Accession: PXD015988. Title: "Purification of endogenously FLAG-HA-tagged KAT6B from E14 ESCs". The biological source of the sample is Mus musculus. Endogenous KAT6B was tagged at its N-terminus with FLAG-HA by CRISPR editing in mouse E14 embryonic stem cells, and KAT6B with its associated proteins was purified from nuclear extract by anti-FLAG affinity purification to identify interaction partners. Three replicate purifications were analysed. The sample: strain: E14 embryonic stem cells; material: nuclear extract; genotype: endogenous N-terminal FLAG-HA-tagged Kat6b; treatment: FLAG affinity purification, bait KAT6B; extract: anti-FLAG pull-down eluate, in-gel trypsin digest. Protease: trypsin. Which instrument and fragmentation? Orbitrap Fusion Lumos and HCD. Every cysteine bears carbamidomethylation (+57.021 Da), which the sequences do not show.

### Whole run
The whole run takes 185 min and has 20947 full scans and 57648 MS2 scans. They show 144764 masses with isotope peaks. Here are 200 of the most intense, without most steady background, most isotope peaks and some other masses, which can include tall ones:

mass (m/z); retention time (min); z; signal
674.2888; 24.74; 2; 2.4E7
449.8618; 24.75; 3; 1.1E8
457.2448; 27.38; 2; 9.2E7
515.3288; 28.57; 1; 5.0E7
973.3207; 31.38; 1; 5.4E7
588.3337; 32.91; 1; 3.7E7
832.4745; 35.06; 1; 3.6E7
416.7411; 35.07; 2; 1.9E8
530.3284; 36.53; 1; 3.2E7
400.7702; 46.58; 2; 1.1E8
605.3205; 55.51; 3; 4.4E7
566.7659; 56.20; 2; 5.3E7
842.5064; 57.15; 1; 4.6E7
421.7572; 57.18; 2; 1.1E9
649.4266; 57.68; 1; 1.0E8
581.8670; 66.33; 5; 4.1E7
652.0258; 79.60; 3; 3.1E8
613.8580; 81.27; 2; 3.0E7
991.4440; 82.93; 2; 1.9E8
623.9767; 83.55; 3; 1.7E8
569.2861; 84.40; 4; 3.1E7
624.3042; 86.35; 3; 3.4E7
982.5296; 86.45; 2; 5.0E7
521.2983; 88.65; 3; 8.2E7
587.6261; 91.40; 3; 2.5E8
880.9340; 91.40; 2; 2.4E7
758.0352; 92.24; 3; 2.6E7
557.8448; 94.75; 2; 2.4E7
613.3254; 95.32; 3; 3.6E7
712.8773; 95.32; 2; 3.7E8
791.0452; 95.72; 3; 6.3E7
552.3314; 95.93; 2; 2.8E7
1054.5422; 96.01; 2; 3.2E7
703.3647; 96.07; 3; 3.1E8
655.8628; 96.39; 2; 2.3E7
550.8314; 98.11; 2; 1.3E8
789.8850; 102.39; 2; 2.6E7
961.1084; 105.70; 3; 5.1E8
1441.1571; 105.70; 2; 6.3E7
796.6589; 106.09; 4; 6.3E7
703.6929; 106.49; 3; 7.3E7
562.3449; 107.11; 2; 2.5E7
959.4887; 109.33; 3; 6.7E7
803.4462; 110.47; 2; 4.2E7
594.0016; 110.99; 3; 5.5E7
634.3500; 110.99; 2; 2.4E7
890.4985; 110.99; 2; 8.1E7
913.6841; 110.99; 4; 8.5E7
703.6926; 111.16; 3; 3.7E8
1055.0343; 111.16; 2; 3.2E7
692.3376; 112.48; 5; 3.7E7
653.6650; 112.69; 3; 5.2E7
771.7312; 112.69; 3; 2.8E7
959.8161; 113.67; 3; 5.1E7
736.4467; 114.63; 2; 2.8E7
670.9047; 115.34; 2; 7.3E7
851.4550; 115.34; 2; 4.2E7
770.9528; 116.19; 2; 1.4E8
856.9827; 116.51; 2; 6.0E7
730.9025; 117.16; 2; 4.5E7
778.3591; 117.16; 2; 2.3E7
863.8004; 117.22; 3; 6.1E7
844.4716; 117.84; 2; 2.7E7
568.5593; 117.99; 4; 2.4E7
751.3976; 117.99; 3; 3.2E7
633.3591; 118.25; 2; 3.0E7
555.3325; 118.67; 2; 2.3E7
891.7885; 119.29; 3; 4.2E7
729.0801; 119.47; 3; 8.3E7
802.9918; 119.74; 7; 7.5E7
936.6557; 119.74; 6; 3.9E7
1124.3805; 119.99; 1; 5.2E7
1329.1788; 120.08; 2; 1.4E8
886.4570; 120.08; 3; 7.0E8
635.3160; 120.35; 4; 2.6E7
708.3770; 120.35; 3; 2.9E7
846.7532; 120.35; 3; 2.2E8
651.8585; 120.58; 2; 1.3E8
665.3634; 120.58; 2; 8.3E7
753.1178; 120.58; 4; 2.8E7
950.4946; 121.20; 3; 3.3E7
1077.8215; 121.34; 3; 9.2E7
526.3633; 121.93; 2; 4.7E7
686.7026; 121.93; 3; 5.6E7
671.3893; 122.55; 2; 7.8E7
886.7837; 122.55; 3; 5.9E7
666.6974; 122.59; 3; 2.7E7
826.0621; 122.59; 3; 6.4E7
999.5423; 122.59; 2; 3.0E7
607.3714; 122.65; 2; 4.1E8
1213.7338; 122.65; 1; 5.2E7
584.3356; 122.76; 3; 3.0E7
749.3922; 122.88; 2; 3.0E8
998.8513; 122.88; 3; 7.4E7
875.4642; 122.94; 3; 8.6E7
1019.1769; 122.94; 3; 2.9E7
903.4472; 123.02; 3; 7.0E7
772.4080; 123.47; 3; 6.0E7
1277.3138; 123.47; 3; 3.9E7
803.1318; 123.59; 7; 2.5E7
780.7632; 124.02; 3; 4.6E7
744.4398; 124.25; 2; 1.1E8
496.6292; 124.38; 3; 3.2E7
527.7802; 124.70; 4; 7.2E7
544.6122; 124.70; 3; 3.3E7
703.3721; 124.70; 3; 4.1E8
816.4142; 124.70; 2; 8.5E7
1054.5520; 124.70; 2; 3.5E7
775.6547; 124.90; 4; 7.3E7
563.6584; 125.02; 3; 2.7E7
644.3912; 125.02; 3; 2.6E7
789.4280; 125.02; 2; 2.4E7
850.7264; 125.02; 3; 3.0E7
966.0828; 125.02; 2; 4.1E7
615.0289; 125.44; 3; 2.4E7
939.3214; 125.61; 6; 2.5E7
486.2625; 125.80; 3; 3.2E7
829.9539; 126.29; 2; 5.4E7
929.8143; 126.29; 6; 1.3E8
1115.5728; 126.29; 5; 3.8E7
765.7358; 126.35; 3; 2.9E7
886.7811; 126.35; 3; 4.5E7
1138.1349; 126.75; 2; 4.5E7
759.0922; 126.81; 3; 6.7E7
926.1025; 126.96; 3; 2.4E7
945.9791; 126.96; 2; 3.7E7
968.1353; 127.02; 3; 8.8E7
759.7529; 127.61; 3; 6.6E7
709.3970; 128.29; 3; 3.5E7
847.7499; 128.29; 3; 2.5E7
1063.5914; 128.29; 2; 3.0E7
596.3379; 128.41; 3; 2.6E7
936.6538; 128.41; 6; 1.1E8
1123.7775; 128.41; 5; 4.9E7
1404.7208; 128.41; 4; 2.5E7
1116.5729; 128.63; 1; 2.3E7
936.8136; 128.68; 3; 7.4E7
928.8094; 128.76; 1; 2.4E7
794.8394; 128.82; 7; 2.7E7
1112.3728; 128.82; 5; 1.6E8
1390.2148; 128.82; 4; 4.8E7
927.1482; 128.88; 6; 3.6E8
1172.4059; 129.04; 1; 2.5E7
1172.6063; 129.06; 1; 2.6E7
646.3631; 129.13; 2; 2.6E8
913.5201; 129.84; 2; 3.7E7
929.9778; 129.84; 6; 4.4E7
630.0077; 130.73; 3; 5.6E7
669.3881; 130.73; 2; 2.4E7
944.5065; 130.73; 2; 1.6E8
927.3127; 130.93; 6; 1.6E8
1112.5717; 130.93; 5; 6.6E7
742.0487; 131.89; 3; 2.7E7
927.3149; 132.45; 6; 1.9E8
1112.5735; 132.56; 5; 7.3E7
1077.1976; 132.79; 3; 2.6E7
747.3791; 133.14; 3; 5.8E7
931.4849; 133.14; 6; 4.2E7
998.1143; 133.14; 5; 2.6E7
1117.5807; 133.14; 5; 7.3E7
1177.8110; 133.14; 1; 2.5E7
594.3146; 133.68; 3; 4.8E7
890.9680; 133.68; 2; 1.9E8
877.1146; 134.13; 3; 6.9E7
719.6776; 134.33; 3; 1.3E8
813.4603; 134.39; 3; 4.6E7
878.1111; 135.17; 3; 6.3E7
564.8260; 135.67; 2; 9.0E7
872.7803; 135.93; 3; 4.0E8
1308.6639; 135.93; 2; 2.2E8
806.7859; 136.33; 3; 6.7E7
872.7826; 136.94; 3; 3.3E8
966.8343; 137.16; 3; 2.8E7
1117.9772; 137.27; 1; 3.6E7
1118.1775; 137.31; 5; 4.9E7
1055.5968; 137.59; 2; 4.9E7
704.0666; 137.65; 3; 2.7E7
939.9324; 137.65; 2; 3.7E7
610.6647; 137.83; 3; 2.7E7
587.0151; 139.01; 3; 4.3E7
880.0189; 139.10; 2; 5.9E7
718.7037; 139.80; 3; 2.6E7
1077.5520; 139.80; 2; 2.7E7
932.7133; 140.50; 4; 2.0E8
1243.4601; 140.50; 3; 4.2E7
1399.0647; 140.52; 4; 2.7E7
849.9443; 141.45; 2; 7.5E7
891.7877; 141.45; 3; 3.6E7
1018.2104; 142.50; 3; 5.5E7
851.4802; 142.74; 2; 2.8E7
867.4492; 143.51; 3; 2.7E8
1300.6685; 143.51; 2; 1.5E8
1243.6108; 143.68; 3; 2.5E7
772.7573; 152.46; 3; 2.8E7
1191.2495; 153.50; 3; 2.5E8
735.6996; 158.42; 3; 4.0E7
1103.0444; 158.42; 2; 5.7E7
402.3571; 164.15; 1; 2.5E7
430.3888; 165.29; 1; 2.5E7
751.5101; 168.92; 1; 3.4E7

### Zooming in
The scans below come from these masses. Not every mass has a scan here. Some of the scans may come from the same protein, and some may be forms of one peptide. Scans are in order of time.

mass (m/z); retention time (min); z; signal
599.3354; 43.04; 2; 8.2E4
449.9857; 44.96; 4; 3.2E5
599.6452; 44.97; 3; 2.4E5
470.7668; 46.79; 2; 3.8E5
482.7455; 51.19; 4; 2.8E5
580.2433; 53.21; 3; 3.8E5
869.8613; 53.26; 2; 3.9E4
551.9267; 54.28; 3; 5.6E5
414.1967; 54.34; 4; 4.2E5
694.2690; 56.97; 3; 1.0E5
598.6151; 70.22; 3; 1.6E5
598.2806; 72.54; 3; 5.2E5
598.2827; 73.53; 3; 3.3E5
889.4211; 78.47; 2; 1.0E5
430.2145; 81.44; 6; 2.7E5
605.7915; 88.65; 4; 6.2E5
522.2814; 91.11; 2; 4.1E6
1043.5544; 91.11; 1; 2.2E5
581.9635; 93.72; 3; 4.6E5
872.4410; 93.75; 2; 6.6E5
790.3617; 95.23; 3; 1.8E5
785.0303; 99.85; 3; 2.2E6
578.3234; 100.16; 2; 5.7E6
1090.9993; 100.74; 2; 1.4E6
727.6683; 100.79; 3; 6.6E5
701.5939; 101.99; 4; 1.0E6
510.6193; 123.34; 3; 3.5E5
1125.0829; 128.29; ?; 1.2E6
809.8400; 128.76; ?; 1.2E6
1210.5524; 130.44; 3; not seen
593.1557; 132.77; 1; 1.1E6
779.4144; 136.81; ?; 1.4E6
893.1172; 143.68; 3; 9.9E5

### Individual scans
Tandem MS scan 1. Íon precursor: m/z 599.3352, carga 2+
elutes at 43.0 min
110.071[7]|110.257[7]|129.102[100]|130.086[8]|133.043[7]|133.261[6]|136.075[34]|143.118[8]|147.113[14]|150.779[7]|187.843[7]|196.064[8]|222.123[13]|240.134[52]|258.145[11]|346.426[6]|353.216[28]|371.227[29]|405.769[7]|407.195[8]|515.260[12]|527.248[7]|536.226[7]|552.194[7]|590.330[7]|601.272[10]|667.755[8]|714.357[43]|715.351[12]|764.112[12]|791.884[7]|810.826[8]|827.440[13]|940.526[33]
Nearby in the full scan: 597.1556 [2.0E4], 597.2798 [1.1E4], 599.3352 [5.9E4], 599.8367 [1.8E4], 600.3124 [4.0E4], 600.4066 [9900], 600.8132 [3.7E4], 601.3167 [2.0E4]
Peptide candidates:
1) EKLILGHMEK - high
From: Histone acetyltransferase KAT6B (Kat6b, Q8BRB7)
Peaks accounted for: 110.071 is immonium H; 129.102 is y1-H2O; 130.086 is y1-NH3; 147.113 is y1; 240.134 is b2-H2O; 258.145 is b2; 353.216 is b3-H2O; 371.227 is b3; 407.195 is y3; 590.330 is precursor-H2O++; 601.272 is y5; 714.357 is y6; 827.440 is y7; 940.526 is y8

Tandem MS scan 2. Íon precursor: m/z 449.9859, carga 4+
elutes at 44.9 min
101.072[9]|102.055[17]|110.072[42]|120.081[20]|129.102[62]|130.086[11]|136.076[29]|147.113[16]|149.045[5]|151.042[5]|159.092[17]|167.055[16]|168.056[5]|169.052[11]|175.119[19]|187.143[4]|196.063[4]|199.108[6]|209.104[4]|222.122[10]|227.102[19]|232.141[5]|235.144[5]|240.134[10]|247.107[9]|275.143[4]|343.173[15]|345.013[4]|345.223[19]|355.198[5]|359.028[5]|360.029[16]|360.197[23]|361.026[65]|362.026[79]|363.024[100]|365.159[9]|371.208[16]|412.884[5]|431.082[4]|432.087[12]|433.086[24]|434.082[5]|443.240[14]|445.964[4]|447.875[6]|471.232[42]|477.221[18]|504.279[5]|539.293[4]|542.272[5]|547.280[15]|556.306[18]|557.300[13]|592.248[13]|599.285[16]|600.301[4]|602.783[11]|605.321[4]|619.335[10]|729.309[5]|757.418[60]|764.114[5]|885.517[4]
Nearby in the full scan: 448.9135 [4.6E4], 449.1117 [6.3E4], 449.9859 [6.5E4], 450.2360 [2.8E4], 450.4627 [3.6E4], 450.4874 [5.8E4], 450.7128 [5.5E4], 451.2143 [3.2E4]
Peptide candidates:
1) REGQAGSPEKPLSDLGR - high
From: Histone acetyltransferase KAT6B (Kat6b, Q8BRB7) (or a close relative)
Peaks accounted for: 101.072 is immonium Q; 102.055 is immonium E; 175.119 is y1; 232.141 is y2; 343.173 is b3; 345.223 is y3; 355.198 is internal PEK; 371.208 is y10+++; 471.232 is b4; 542.272 is b5; 547.280 is y5; 556.306 is y10++; 599.285 is b6; 619.335 is y12-H2O++; 757.418 is y7; 885.517 is y8

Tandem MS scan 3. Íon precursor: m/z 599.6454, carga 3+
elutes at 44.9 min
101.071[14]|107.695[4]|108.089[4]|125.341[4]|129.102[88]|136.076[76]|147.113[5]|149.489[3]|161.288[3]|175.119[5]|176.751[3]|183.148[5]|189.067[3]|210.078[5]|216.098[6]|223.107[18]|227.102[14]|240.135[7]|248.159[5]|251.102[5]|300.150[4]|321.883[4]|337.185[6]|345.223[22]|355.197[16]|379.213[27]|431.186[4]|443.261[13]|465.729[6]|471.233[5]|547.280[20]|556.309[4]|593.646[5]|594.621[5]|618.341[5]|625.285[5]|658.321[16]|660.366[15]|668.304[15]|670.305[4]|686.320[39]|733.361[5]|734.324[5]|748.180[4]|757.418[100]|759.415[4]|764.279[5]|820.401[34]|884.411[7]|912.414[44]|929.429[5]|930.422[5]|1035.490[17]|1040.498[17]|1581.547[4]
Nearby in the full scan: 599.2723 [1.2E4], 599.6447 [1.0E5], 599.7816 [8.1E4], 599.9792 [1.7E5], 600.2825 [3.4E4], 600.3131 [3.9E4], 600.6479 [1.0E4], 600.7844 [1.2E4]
The same neutral mass as scan 2, at another charge and at about the same time. Recurring here: that scan's b4, y1, y3, y5, y7 and y10++.
Peptide candidates:
1) REGQAGSPEKPLSDLGR - high
From: Histone acetyltransferase KAT6B (Kat6b, Q8BRB7) (or a close relative)
Peaks accounted for: 101.071 is immonium Q; 175.119 is y1; 216.098 is internal AGS; 227.102 is internal PE; 300.150 is b6++; 337.185 is internal PEK-H2O; 345.223 is y3; 355.197 is internal PEK; 379.213 is y7++; 443.261 is y8++; 471.233 is b4; 547.280 is y5; 556.309 is y10++; 593.646 is precursor-H2O+++; 658.321 is a7; 660.366 is y6; 668.304 is b7-H2O; 686.320 is b7; 757.418 is y7; 912.414 is b9; 1040.498 is b10

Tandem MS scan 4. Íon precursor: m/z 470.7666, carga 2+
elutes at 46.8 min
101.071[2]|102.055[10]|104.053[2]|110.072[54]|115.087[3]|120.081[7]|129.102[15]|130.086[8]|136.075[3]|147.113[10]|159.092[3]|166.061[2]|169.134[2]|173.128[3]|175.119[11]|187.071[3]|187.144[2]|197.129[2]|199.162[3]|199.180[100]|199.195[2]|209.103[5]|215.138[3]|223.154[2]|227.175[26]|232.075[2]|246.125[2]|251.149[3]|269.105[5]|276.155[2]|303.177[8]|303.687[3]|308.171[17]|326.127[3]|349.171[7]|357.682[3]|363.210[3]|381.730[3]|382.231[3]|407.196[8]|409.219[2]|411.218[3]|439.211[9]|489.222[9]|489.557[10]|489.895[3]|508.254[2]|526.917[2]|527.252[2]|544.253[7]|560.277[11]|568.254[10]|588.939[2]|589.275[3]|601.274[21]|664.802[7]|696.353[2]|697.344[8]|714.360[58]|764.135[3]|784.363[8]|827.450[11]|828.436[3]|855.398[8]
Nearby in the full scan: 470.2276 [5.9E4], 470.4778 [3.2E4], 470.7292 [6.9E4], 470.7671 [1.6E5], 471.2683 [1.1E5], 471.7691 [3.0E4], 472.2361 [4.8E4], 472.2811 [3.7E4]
Compared with scan 1, this peptide measures about 257.14 Da lighter. Recurring here: that scan's y1, y3, y5, y6 and y7.
Peptide candidates:
1) LILGHMEK - high
From: Histone acetyltransferase KAT6B (Kat6b, Q8BRB7)
Peaks accounted for: 102.055 is immonium E; 104.053 is immonium M; 110.072 is immonium H; 129.102 is y1-H2O; 130.086 is y1-NH3; 147.113 is y1; 199.180 is a2; 227.175 is b2; 269.105 is internal HM; 276.155 is y2; 308.171 is internal LGH; 326.127 is internal GHM; 349.171 is y6-NH3++; 357.682 is y6++; 407.196 is y3; 439.211 is internal LGHM; 544.253 is y4; 601.274 is y5; 696.353 is y6-H2O; 714.360 is y6; 827.450 is y7

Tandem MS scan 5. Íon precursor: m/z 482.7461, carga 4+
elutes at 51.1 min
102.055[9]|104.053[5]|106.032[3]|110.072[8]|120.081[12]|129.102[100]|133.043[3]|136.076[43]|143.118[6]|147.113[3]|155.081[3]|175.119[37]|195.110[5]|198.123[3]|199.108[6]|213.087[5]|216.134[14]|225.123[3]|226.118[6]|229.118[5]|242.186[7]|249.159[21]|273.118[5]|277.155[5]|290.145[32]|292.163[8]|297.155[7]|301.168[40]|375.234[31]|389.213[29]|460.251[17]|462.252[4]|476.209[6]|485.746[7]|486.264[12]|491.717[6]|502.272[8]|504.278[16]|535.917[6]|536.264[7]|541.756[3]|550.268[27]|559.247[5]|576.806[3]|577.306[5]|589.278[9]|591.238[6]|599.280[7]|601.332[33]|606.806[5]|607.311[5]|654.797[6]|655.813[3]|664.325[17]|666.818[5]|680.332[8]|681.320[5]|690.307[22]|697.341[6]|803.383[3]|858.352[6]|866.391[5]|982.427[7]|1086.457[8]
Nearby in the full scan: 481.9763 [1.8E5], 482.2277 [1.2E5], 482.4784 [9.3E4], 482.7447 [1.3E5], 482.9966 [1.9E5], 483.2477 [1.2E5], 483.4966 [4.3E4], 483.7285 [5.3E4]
Peptide candidates:
1) LKNCSRPNELDPESLR - high
From: Histone acetyltransferase KAT6B (Kat6b, Q8BRB7)
Peaks accounted for: 102.055 is immonium E; 133.043 is immonium C(cam); 175.119 is y1; 242.186 is b2; 292.163 is y5-H2O++; 301.168 is y5++; 375.234 is y3; 485.746 is b8++; 486.264 is y4-H2O; 504.278 is y4; 541.756 is b9-NH3++; 550.268 is b9++; 601.332 is y5; 606.806 is b10++; 607.311 is b10++ isotope; 655.813 is b11-NH3++; 664.325 is b11++

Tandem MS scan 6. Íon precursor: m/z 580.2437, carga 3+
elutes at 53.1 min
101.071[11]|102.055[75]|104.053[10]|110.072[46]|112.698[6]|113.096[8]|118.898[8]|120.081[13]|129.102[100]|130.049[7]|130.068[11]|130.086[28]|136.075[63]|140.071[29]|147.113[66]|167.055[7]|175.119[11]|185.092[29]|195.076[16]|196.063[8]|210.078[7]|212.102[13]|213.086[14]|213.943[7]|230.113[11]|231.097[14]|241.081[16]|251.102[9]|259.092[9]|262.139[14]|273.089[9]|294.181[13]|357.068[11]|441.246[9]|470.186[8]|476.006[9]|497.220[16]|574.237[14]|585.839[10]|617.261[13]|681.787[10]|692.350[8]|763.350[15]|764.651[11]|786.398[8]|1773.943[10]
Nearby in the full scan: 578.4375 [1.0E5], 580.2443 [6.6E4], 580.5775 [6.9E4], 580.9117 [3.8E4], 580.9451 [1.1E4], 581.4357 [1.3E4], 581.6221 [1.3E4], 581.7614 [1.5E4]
Peptide candidates:
1) QTEEEEGEDNHFFK - fairly high
From: Histone acetyltransferase KAT6B (Kat6b, Q8BRB7)
Peaks accounted for: 101.071 is a1; 102.055 is immonium E; 110.072 is immonium H; 120.081 is immonium F; 129.102 is y1-H2O; 130.086 is y1-NH3; 147.113 is y1; 212.102 is b2-H2O; 213.086 is b2-NH3; 230.113 is b2; 294.181 is y2; 441.246 is y3; 470.186 is b4-H2O; 497.220 is y8++; 574.237 is precursor-H2O+++; 617.261 is y10-H2O++; 681.787 is y11-H2O++; 692.350 is y5

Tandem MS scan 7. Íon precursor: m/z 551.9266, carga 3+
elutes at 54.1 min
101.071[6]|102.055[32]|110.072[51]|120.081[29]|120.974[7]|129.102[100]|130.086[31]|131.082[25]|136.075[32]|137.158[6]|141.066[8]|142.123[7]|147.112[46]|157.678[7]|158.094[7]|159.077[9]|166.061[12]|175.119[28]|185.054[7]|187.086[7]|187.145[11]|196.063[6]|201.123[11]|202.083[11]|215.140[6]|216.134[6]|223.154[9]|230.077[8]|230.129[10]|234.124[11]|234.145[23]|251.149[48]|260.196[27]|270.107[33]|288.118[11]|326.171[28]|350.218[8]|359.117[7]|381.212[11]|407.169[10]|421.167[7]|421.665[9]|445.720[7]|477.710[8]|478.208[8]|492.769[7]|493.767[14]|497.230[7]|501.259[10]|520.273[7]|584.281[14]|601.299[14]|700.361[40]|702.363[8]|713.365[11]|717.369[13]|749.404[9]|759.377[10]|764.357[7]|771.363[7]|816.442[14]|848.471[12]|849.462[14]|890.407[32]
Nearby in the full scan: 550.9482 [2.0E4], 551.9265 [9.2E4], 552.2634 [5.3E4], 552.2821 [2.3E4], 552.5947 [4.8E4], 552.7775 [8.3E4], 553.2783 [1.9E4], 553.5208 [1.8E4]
Peptide candidates:
1) NDEKGCHLVGYFSK - high
From: Histone acetyltransferase KAT6B (Kat6b, Q8BRB7)
Peaks accounted for: 102.055 is immonium E; 110.072 is immonium H; 120.081 is immonium F; 129.102 is y1-H2O; 130.086 is y1-NH3; 136.075 is immonium Y; 147.112 is y1; 202.083 is a2; 216.134 is y2-H2O; 230.077 is b2; 234.145 is y2; 350.218 is internal HLV; 359.117 is b3; 381.212 is y3; 421.167 is b7++; 477.710 is b8++; 478.208 is b8++ isotope; 584.281 is y10++; 601.299 is y5; 700.361 is y6

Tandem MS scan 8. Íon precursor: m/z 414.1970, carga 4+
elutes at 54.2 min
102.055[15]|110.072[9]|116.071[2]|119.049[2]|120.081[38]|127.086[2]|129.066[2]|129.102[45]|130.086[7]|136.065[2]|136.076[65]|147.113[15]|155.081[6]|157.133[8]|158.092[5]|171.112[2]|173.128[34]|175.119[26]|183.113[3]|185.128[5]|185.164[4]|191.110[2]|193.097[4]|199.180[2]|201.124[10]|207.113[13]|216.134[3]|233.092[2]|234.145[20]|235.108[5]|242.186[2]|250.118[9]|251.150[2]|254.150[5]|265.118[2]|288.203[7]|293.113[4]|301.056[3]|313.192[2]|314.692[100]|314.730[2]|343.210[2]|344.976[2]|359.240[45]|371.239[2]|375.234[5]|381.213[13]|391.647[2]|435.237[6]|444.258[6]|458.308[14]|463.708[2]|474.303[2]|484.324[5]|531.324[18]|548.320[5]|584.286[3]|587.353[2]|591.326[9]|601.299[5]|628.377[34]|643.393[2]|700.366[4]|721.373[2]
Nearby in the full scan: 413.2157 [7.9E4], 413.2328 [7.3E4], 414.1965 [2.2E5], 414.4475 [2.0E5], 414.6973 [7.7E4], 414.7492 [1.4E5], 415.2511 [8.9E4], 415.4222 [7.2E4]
Same neutral mass as scan 7, in a different charge state and at about the same time. Shared peaks include scan 7's y1, y2, y3, y5, y6 and y10++.
Peptide candidates:
1) NDEKGCHLVGYFSK - fairly high
From: Histone acetyltransferase KAT6B (Kat6b, Q8BRB7)
Peaks accounted for: 102.055 is immonium E; 110.072 is immonium H; 120.081 is immonium F; 129.102 is y1-H2O; 130.086 is y1-NH3; 136.076 is immonium Y; 147.113 is y1; 191.110 is y3++; 216.134 is y2-H2O; 234.145 is y2; 235.108 is b4-H2O++; 381.213 is y3; 584.286 is y10++; 601.299 is y5; 700.366 is y6

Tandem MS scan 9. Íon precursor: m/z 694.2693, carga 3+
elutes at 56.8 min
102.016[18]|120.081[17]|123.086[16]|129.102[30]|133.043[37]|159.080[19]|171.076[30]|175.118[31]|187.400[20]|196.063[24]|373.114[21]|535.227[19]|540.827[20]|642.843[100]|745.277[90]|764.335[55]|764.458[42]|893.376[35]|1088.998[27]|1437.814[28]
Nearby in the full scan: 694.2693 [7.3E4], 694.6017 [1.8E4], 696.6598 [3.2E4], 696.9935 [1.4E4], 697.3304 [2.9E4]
Peptide candidates:
1) EHDDTFPDCAETQEACR - fairly high
From: Histone acetyltransferase KAT6B (Kat6b, Q8BRB7)
Peaks accounted for: 120.081 is immonium F; 133.043 is immonium C(cam); 175.118 is y1; 373.114 is internal PDC; 535.227 is y4; 745.277 is b6; 764.335 is y6; 893.376 is y7

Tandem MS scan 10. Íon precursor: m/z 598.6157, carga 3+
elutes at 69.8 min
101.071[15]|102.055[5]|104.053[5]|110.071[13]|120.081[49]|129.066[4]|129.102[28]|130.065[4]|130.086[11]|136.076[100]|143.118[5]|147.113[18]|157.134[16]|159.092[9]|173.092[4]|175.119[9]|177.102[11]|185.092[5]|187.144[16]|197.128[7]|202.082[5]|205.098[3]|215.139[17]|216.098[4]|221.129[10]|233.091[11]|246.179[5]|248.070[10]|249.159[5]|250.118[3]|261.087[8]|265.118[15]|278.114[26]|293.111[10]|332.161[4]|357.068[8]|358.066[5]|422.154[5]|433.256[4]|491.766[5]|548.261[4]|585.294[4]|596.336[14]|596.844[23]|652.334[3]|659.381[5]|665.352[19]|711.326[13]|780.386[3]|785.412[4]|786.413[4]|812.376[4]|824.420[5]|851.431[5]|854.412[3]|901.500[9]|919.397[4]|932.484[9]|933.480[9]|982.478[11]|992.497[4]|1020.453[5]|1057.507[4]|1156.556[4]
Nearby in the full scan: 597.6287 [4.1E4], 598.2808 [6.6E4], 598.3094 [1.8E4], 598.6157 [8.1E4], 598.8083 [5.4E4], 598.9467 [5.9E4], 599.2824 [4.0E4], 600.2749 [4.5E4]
Peptide candidates:
1) YNVSCIMIM(+15.99)PQHQR picked at isotope +1 - low
From: Histone acetyltransferase KAT6B (Kat6b, Q8BRB7), if the peptide is right
Peaks accounted for: 101.071 is immonium Q; 104.053 is immonium M; 110.071 is immonium H; 136.076 is immonium Y; 175.119 is y1; 250.118 is a2; 261.087 is b2-NH3; 278.114 is b2; 585.294 is y9++; 665.352 is y5; 812.376 is y6

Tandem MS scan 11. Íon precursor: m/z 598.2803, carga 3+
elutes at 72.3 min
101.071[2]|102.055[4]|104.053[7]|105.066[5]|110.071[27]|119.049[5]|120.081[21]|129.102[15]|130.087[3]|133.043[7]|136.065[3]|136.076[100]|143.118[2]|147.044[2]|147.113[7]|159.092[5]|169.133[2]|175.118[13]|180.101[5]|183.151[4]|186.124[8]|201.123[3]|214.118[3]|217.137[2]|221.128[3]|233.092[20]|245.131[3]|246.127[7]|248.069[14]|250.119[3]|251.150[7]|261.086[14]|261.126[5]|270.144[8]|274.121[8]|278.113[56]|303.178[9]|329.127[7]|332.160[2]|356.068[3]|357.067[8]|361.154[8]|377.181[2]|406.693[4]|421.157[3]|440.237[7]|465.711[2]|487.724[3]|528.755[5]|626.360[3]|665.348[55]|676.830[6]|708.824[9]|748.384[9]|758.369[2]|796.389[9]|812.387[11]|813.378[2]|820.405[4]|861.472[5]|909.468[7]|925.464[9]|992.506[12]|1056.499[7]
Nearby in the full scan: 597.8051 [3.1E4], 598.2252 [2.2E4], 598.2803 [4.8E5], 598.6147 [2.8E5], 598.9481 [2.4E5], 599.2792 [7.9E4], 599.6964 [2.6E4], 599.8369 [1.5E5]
Peptide candidates:
1) YNVSCIMIM(+15.99)PQHQR - fairly high
2) YNVSCIM(+15.99)IMPQHQR - very low
From: Histone acetyltransferase KAT6B (Kat6b, Q8BRB7)
Peaks accounted for under the best match: 101.071 is immonium Q; 104.053 is immonium M; 110.071 is immonium H; 133.043 is immonium C(cam); 136.076 is immonium Y; 175.118 is y1; 186.124 is internal NV-CO; 214.118 is internal NV; 217.137 is internal IM-CO; 245.131 is internal IM; 246.127 is internal CI-CO; 248.069 is internal SC; 250.119 is a2; 261.086 is b2-NH3; 261.126 is internal IM(+15.99); 274.121 is internal CI; 278.113 is b2; 303.178 is y2; 361.154 is internal SCI; 377.181 is b3; 406.693 is y6++; 440.237 is y3; 528.755 is y8++; 665.348 is y5; 676.830 is y11-CH4SO++; 708.824 is y11++; 748.384 is y6-CH4SO; 758.369 is y12++; 812.387 is y6; 861.472 is y7-CH4SO; 925.464 is y7; 992.506 is y8-CH4SO; 1056.499 is y8

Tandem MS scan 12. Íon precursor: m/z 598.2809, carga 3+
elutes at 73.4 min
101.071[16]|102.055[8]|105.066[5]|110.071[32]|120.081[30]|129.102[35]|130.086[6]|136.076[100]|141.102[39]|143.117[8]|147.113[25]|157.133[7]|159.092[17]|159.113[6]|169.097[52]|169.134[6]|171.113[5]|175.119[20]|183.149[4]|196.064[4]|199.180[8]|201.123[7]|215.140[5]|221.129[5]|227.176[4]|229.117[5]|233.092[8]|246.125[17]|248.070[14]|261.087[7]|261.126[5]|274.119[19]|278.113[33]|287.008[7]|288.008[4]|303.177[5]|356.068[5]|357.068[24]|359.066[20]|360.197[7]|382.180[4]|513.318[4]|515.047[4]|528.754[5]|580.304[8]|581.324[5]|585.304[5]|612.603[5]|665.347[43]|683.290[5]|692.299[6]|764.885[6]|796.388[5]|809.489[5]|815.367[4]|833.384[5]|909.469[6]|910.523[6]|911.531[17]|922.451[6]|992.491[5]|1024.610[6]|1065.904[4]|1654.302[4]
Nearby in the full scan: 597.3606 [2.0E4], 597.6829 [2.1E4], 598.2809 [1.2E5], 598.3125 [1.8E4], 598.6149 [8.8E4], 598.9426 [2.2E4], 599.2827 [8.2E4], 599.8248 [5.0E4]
Same precursor as scan 11. A modification may sit on another residue here, which would move the fragments between the two sites. Shared peaks include scan 11's b2, y1, y2, y5 and y8++.
Peptide candidates:
1) YNVSCIM(+15.99)IMPQHQR - high
From: Histone acetyltransferase KAT6B (Kat6b, Q8BRB7)
Peaks accounted for: 101.071 is immonium Q; 110.071 is immonium H; 136.076 is immonium Y; 175.119 is y1; 261.087 is b2-NH3; 278.113 is b2; 303.177 is y2; 528.754 is y8++; 585.304 is y9++; 665.347 is y5; 796.388 is y6; 909.469 is y7

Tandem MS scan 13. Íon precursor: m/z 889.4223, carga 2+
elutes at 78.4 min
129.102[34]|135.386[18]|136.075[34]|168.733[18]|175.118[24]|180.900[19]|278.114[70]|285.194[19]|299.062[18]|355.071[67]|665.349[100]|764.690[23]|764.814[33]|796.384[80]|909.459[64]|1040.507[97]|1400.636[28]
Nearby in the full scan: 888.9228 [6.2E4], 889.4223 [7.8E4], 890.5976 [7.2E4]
Peptide candidates:
1) YNVSCIMIMPQHQR picked at isotope +1 - high
From: Histone acetyltransferase KAT6B (Kat6b, Q8BRB7)
Peaks accounted for: 136.075 is immonium Y; 175.118 is y1; 278.114 is b2; 665.349 is y5; 796.384 is y6; 909.459 is y7; 1040.507 is y8; 1400.636 is y11

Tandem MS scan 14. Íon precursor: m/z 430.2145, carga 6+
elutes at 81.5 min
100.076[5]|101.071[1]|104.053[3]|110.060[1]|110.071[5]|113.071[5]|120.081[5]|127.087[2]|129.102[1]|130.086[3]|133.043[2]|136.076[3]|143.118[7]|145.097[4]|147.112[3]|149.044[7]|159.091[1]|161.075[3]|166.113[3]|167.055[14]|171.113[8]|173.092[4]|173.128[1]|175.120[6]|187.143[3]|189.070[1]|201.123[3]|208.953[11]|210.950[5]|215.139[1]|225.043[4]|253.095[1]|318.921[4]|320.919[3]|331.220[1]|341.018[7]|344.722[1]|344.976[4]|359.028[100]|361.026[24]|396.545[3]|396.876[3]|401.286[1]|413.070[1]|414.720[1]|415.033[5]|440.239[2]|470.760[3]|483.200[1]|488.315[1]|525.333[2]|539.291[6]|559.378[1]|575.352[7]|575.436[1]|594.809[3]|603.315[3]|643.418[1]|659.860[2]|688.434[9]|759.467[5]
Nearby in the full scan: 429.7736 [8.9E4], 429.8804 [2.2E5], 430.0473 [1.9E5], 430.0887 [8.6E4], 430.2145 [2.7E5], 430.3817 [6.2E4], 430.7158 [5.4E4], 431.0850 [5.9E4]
Peptide candidates:
1) ATGMCPHDIATTLQHLHMIDRR picked at isotope +2 - fairly high
From: Histone acetyltransferase KAT6B (Kat6b, Q8BRB7)
Peaks accounted for: 101.071 is immonium Q; 104.053 is immonium M; 110.071 is immonium H; 133.043 is immonium C(cam); 145.097 is a2; 166.113 is y2++; 173.092 is b2; 175.120 is y1; 331.220 is y2; 440.239 is y10+++; 470.760 is y7++; 483.200 is b9-H2O++; 539.291 is y8++; 594.809 is y9-NH3++; 603.315 is y9++; 659.860 is y10++

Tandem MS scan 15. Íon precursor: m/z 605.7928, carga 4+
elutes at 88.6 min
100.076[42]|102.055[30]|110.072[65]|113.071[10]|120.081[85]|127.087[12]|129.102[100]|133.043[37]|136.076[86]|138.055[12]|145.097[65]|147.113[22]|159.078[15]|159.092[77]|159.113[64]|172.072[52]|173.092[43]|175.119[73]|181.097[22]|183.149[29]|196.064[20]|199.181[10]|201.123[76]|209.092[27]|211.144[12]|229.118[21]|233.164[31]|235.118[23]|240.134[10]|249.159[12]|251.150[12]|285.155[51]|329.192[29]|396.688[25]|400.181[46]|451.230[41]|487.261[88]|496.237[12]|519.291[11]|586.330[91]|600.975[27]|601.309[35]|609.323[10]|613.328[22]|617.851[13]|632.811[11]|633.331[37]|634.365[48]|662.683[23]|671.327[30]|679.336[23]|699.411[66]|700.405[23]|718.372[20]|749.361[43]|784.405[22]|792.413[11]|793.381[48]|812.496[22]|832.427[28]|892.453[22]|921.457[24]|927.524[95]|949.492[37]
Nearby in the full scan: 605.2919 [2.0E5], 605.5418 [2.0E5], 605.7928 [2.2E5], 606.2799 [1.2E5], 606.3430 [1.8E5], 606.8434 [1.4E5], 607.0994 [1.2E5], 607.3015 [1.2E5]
Peptide candidates:
1) ATGMCPHDIATTLQHLHMIDR picked at isotope +2 - fairly high
From: Histone acetyltransferase KAT6B (Kat6b, Q8BRB7)
Peaks accounted for: 110.072 is immonium H; 133.043 is immonium C(cam); 145.097 is a2; 173.092 is b2; 175.119 is y1; 600.975 is y15+++; 601.309 is y15+++ isotope; 633.331 is y16+++; 671.327 is y5; 718.372 is y12++; 749.361 is y19+++; 784.405 is y6; 832.427 is y14++; 892.453 is y15-NH3++; 921.457 is y7; 949.492 is y16++

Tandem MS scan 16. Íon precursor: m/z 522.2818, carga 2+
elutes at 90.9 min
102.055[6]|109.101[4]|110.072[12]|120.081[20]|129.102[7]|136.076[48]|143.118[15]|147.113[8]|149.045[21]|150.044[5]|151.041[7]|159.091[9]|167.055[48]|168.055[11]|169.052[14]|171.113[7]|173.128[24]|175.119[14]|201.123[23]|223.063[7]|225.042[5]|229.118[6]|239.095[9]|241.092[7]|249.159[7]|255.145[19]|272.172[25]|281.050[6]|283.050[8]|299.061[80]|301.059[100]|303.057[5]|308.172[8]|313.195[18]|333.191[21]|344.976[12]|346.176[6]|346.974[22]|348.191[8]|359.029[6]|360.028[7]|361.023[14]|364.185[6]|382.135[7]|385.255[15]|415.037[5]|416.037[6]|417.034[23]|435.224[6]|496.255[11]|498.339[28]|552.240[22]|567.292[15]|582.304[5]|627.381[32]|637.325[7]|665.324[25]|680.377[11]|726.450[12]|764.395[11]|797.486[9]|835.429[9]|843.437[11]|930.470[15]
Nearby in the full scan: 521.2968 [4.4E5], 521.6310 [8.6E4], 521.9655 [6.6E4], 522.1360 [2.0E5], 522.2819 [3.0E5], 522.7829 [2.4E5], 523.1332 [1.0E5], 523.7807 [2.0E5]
Peptide candidates:
1) LSYLAYWK - high
From: Histone acetyltransferase KAT6B (Kat6b, Q8BRB7)
Peaks accounted for: 129.102 is y1-H2O; 136.076 is immonium Y; 147.113 is y1; 159.091 is immonium W; 173.128 is a2; 201.123 is b2; 333.191 is y2; 346.176 is b3-H2O; 348.191 is internal YLA; 364.185 is b3; 435.224 is internal SYLA; 496.255 is y3; 567.292 is y4; 680.377 is y5; 843.437 is y6; 930.470 is y7

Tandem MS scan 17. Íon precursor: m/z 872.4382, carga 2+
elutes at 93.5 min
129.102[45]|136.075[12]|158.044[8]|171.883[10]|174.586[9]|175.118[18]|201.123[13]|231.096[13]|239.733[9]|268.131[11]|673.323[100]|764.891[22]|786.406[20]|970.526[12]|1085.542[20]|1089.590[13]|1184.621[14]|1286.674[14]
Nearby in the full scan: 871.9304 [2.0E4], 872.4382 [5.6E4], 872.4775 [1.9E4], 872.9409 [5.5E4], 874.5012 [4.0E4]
Peptide candidates:
1) EVTETVDALLPQEGSR - fairly high
From: Histone acetyltransferase KAT6B (Kat6b, Q8BRB7)
Peaks accounted for: 175.118 is y1; 201.123 is a2; 231.096 is internal TE; 673.323 is y6; 786.406 is y7; 970.526 is y9; 1184.621 is y11

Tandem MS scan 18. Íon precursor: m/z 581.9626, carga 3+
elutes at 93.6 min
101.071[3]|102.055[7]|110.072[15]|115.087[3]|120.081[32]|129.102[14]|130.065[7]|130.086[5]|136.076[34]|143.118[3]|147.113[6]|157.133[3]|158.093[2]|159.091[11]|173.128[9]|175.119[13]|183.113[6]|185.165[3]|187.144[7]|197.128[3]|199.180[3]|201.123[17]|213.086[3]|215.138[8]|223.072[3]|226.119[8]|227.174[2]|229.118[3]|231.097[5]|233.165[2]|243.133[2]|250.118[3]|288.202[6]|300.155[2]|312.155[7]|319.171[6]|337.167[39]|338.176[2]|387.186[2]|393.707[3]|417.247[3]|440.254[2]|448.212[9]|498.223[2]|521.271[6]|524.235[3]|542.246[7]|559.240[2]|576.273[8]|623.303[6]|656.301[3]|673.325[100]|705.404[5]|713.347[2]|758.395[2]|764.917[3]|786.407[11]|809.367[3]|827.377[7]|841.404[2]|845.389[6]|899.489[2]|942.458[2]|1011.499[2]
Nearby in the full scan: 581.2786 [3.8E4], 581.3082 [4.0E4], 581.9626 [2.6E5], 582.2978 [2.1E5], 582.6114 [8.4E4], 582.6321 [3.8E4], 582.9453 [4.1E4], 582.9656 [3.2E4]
Same neutral mass as scan 17, in a different charge state and at about the same time. Recurring here: scan 17's y1, y6 and y7.
Peptide candidates:
1) EVTETVDALLPQEGSR - high
From: Histone acetyltransferase KAT6B (Kat6b, Q8BRB7)
Peaks accounted for: 101.071 is immonium Q; 102.055 is a1; 158.093 is y1-NH3; 175.119 is y1; 199.180 is internal LL-CO; 201.123 is a2; 213.086 is internal TE-H2O; 226.119 is internal PQ; 227.174 is internal LL; 229.118 is b2; 231.097 is internal TE; 300.155 is internal DAL; 312.155 is b3-H2O; 319.171 is y3; 337.167 is y6++; 387.186 is internal TVDA; 393.707 is y7++; 448.212 is y4; 542.246 is b5-H2O; 559.240 is y5-NH3; 576.273 is y5; 656.301 is y6-NH3; 673.325 is y6; 786.407 is y7; 827.377 is b8-H2O; 845.389 is b8; 899.489 is y8

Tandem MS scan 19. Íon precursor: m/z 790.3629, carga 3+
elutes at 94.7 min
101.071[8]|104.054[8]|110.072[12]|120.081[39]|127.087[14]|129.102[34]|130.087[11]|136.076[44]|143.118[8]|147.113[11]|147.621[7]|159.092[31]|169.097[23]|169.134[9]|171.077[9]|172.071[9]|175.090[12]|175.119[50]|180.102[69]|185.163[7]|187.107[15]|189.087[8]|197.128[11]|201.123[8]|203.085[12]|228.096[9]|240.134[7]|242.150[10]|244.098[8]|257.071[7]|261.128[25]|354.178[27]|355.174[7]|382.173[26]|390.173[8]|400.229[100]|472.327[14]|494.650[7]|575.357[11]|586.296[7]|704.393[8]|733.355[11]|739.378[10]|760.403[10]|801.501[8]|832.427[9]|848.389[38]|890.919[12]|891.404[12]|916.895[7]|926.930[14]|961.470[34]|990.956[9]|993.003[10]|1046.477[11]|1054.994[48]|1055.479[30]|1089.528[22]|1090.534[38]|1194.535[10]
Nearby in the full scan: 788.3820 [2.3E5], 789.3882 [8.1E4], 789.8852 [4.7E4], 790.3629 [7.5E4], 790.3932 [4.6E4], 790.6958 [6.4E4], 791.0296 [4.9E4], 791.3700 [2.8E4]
Peptide candidates:
1) LM(+15.99)EQASCWEKEEQEILSSR - fairly high
From: Histone acetyltransferase KAT6B (Kat6b, Q8BRB7)
Peaks accounted for: 101.071 is immonium Q; 104.054 is immonium M; 159.092 is immonium W; 175.119 is y1; 197.128 is b2-CH4SO; 261.128 is b2; 390.173 is b3; 575.357 is y5; 704.393 is y6; 890.919 is y14++; 1046.477 is y17-NH3++; 1054.994 is y17++; 1090.534 is y9

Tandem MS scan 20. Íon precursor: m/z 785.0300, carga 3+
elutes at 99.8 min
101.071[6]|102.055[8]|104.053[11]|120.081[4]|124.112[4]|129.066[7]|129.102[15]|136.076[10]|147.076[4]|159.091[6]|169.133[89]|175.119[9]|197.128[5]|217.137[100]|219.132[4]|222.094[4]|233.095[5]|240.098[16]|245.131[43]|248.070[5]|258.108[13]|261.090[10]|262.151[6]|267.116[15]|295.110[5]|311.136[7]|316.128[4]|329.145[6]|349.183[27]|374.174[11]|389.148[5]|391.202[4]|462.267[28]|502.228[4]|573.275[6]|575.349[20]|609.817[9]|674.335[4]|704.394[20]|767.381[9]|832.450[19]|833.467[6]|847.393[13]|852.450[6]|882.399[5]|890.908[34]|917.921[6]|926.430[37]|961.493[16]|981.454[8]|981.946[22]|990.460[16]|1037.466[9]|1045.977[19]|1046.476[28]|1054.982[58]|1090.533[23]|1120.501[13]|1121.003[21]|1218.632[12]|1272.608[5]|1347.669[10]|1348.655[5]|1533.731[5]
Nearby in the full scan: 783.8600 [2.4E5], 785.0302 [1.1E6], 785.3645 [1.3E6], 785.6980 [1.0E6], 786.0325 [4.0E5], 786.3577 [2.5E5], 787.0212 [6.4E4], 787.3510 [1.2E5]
Relative to scan 19, the neutral mass is about 16.00 Da lighter. Shared peaks include scan 19's y1, y5, y6, y9, y14++ and y17++. Moved by the same mass: that scan's b2 to 245.131, b3 to 374.174.
Peptide candidates:
1) LMEQASCWEKEEQEILSSR - high
From: Histone acetyltransferase KAT6B (Kat6b, Q8BRB7)
Peaks accounted for: 101.071 is immonium Q; 102.055 is immonium E; 104.053 is immonium M; 159.091 is immonium W; 175.119 is y1; 217.137 is a2; 233.095 is internal ME-CO; 240.098 is internal EQ-H2O; 245.131 is b2; 248.070 is internal SC; 258.108 is internal EQ; 261.090 is internal ME; 262.151 is y2; 311.136 is internal EQA-H2O; 316.128 is internal WE; 329.145 is internal EQA; 349.183 is y3; 374.174 is b3; 389.148 is internal MEQ; 462.267 is y4; 502.228 is b4; 573.275 is b5; 575.349 is y5; 609.817 is y10++; 674.335 is y11++; 704.394 is y6; 767.381 is y12++; 832.450 is y7; 847.393 is y13++; 882.399 is y14-NH3++; 890.908 is y14++; 917.921 is y15-NH3++; 926.430 is y15++; 961.493 is y8; 981.454 is y16-H2O++; 981.946 is y16-NH3++; 990.460 is y16++; 1037.466 is b17-H2O++; 1045.977 is y17-H2O++; 1046.476 is b17++; 1054.982 is y17++; 1090.533 is y9; 1120.501 is y18++; 1121.003 is y18++ isotope; 1218.632 is y10; 1347.669 is y11

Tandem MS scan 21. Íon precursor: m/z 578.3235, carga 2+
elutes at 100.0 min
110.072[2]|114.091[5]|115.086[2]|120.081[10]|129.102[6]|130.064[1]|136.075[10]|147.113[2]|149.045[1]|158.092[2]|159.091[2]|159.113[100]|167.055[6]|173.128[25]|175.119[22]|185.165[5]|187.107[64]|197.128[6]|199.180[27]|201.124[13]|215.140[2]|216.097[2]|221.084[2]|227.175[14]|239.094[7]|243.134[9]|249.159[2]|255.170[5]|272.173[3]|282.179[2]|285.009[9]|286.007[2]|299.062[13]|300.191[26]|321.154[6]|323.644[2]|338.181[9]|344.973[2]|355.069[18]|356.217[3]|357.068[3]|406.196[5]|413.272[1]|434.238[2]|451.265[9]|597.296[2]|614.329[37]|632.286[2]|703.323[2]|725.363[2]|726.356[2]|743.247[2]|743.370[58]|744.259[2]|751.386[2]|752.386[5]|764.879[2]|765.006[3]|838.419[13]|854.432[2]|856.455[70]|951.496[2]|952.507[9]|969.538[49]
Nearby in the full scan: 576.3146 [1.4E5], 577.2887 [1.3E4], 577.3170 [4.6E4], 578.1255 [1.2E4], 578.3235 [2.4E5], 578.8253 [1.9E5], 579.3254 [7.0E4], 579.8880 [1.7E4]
Peptide candidates:
1) SVILEYLYR - high
From: Histone acetyltransferase KAT6B (Kat6b, Q8BRB7)
Peaks accounted for: 136.075 is immonium Y; 158.092 is y1-NH3; 159.113 is a2; 175.119 is y1; 187.107 is b2; 199.180 is internal IL-CO; 215.140 is internal LE-CO; 227.175 is internal IL; 243.134 is internal LE; 282.179 is b3-H2O; 300.191 is b3; 321.154 is y2-NH3; 338.181 is y2; 356.217 is internal ILE; 406.196 is internal LEY; 413.272 is b4; 434.238 is y3-NH3; 451.265 is y3; 597.296 is y4-NH3; 614.329 is y4; 725.363 is y5-H2O; 743.370 is y5; 856.455 is y6; 952.507 is y7-NH3; 969.538 is y7

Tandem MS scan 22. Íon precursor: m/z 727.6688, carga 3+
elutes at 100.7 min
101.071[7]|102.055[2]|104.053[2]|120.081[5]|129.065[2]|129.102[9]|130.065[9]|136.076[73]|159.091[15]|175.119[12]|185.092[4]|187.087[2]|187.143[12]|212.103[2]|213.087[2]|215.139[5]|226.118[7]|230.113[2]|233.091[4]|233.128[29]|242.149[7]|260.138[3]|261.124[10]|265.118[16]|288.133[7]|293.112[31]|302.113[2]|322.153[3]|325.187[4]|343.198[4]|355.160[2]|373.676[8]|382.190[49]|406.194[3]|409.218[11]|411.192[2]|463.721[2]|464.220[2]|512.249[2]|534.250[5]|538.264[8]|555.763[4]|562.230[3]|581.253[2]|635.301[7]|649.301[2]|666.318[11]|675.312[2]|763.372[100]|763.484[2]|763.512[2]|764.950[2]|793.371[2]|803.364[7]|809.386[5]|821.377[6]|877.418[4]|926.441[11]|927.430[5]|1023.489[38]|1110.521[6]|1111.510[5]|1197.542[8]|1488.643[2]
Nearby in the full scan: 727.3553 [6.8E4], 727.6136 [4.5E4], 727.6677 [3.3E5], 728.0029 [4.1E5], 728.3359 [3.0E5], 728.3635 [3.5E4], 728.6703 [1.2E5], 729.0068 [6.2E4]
Peptide candidates:
1) YEIQTWYSSPYPQEYAR - high
From: Histone acetyltransferase KAT6B (Kat6b, Q8BRB7)
Peaks accounted for: 101.071 is immonium Q; 102.055 is immonium E; 136.076 is immonium Y; 159.091 is immonium W; 175.119 is y1; 185.092 is internal SP; 212.103 is internal QT-H2O; 226.118 is internal PQ; 230.113 is internal QT; 242.149 is internal IQ; 260.138 is internal TW-CO; 261.124 is y4-NH3++; 265.118 is a2; 288.133 is internal TW; 293.112 is b2; 325.187 is internal IQT-H2O; 343.198 is internal IQT; 355.160 is internal PQE; 373.676 is y6-NH3++; 382.190 is y6++; 406.194 is b3; 409.218 is y3; 463.721 is y7++; 464.220 is y7++ isotope; 512.249 is y8++; 534.250 is b4; 538.264 is y4; 555.763 is y9++; 635.301 is b5; 649.301 is y5-NH3; 666.318 is y5; 763.372 is y6; 803.364 is b6-H2O; 821.377 is b6; 926.441 is y7; 1023.489 is y8; 1110.521 is y9; 1197.542 is y10

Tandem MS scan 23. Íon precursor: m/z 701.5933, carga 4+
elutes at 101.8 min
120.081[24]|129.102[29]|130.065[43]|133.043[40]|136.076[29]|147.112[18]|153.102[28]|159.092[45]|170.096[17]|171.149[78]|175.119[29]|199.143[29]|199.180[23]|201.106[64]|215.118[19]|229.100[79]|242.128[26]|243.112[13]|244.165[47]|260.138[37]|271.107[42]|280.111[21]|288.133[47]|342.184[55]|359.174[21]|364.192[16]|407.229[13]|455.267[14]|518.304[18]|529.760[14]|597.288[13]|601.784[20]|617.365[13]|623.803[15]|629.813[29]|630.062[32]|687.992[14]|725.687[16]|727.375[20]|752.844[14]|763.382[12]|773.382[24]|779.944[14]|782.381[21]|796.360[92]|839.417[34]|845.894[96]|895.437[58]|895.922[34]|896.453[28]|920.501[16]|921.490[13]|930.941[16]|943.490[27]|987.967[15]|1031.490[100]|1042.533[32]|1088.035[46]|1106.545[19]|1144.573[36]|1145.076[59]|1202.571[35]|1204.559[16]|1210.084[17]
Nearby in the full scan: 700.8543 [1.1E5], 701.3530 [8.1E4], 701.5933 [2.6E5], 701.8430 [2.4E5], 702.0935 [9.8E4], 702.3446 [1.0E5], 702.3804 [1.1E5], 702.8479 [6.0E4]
Peptide candidates:
1) WTPMLISNAVVSEEEREAEKEAER - high
From: Histone acetyltransferase KAT6B (Kat6b, Q8BRB7)
Peaks accounted for: 159.092 is immonium W; 175.119 is y1; 260.138 is a2; 288.133 is b2; 342.184 is internal PML; 455.267 is internal PMLI; 597.288 is y15+++; 623.803 is y10++; 629.813 is y22++++; 630.062 is y22++++ isotope; 687.992 is y18+++; 725.687 is y19+++; 752.844 is y12++; 763.382 is y20+++; 796.360 is y13++; 839.417 is y22+++; 845.894 is y14++; 895.437 is y15++; 930.941 is y16++; 987.967 is y17++; 1031.490 is y18++; 1088.035 is y19++; 1144.573 is y20++; 1145.076 is y20++ isotope; 1210.084 is y21++

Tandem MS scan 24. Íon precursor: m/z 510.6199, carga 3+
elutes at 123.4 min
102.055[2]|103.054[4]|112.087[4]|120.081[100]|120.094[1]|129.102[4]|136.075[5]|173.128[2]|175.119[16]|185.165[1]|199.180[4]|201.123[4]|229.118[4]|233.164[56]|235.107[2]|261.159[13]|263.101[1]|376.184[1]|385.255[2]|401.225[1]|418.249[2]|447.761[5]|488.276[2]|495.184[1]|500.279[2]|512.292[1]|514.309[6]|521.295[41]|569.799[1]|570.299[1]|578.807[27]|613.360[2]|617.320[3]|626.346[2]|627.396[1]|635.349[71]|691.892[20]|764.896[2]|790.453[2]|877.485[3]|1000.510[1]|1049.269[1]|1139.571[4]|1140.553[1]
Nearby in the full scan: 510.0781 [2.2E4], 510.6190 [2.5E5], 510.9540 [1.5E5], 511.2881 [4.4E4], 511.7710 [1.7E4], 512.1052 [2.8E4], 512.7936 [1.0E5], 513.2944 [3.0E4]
Peptide candidates:
1) FLIDFSYLLSRR - high
From: Histone acetyltransferase KAT6B (Kat6b, Q8BRB7)
Peaks accounted for: 112.087 is immonium R-NH3; 120.081 is immonium F; 136.075 is immonium Y; 173.128 is internal LS-CO; 175.119 is y1; 201.123 is internal LS; 229.118 is internal ID; 233.164 is a2; 235.107 is internal FS; 261.159 is b2; 263.101 is internal DF; 376.184 is internal IDF; 401.225 is y3-NH3; 418.249 is y3; 447.761 is y7++; 512.292 is y8-H2O++; 514.309 is y4-NH3; 521.295 is y8++; 569.799 is y9-H2O++; 570.299 is y9-NH3++; 578.807 is y9++; 626.346 is y10-H2O++; 627.396 is y5-NH3; 635.349 is y10++; 691.892 is y11++; 790.453 is y6-NH3; 877.485 is y7-NH3

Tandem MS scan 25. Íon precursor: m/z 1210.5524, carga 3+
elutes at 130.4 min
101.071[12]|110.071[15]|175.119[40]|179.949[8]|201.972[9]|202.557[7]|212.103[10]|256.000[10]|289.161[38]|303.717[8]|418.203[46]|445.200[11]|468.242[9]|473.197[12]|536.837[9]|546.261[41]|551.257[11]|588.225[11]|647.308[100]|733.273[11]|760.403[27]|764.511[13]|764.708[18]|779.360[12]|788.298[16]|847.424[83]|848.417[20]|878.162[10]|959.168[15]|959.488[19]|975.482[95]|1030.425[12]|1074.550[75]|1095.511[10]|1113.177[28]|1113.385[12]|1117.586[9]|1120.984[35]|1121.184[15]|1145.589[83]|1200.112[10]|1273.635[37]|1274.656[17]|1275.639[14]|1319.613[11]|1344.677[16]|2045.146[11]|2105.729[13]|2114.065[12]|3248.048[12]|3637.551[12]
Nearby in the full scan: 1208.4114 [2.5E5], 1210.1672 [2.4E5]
Peptide candidates:
1) NSDGVDAELEEGGPAAVEIDSETAQAVQSLTQENR - fairly high
From: Histone acetyltransferase KAT6B (Kat6b, Q8BRB7)
Peaks accounted for: 101.071 is immonium Q; 175.119 is y1; 212.103 is internal GGP; 289.161 is y2; 418.203 is y3; 445.200 is a5; 468.242 is internal PAAVE; 473.197 is b5; 546.261 is y4; 588.225 is b6; 647.308 is y5; 788.298 is b8; 847.424 is y7; 975.482 is y8; 1030.425 is b10; 1074.550 is y9; 1145.589 is y10; 1273.635 is y11; 1344.677 is y12

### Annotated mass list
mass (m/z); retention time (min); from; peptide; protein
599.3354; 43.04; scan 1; EKLILGHMEK; Kat6b
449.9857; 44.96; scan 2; REGQAGSPEKPLSDLGR; Kat6b (or a close relative)
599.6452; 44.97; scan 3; REGQAGSPEKPLSDLGR; Kat6b (or a close relative)
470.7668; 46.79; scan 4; LILGHMEK; Kat6b
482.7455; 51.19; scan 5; LKNCSRPNELDPESLR; Kat6b
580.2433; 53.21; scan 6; QTEEEEGEDNHFFK; Kat6b
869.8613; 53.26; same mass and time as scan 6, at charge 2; QTEEEEGEDNHFFK; Kat6b
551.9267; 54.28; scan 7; NDEKGCHLVGYFSK; Kat6b
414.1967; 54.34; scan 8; NDEKGCHLVGYFSK; Kat6b
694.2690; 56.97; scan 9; EHDDTFPDCAETQEACR; Kat6b
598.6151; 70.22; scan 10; YNVSCIMIM(+15.99)PQHQR picked at isotope +1 (only a guess); Kat6b, if the peptide is right
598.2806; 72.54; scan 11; YNVSCIMIM(+15.99)PQHQR (site uncertain); Kat6b
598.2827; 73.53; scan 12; YNVSCIM(+15.99)IMPQHQR; Kat6b
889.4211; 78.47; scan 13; YNVSCIMIMPQHQR picked at isotope +1; Kat6b
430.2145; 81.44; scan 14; ATGMCPHDIATTLQHLHMIDRR picked at isotope +2; Kat6b
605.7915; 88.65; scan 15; ATGMCPHDIATTLQHLHMIDR picked at isotope +2; Kat6b
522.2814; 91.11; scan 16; LSYLAYWK; Kat6b
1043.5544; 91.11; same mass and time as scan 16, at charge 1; LSYLAYWK; Kat6b
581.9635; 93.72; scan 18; EVTETVDALLPQEGSR; Kat6b
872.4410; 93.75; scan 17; EVTETVDALLPQEGSR; Kat6b
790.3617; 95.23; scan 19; LM(+15.99)EQASCWEKEEQEILSSR; Kat6b
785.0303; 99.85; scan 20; LMEQASCWEKEEQEILSSR; Kat6b
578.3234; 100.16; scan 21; SVILEYLYR; Kat6b
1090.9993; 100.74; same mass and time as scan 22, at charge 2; YEIQTWYSSPYPQEYAR; Kat6b
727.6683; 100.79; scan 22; YEIQTWYSSPYPQEYAR; Kat6b
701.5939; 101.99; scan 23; WTPMLISNAVVSEEEREAEKEAER; Kat6b
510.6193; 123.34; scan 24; FLIDFSYLLSRR; Kat6b
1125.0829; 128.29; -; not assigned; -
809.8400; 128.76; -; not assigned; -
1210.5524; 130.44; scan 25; NSDGVDAELEEGGPAAVEIDSETAQAVQSLTQENR; Kat6b
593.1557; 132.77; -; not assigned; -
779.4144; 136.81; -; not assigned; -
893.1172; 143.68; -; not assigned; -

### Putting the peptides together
- Scans 1, 2, 3, 4, 5, 6, 7, 8, 9, 11, 12, 13, 14, 15, 16, 17, 18, 19, 20, 21, 22, 23, 24 and 25: 18 peptides of Histone acetyltransferase KAT6B (Kat6b, Q8BRB7). These scans cover residues 546-562, 650-663, 671-684, 690-734, 748-769, 779-847, 1006-1019, 1112-1127 and 1318-1369 of its 1872 residues. 1 of the peptides could also come from a close relative. Scan 10 may belong here too.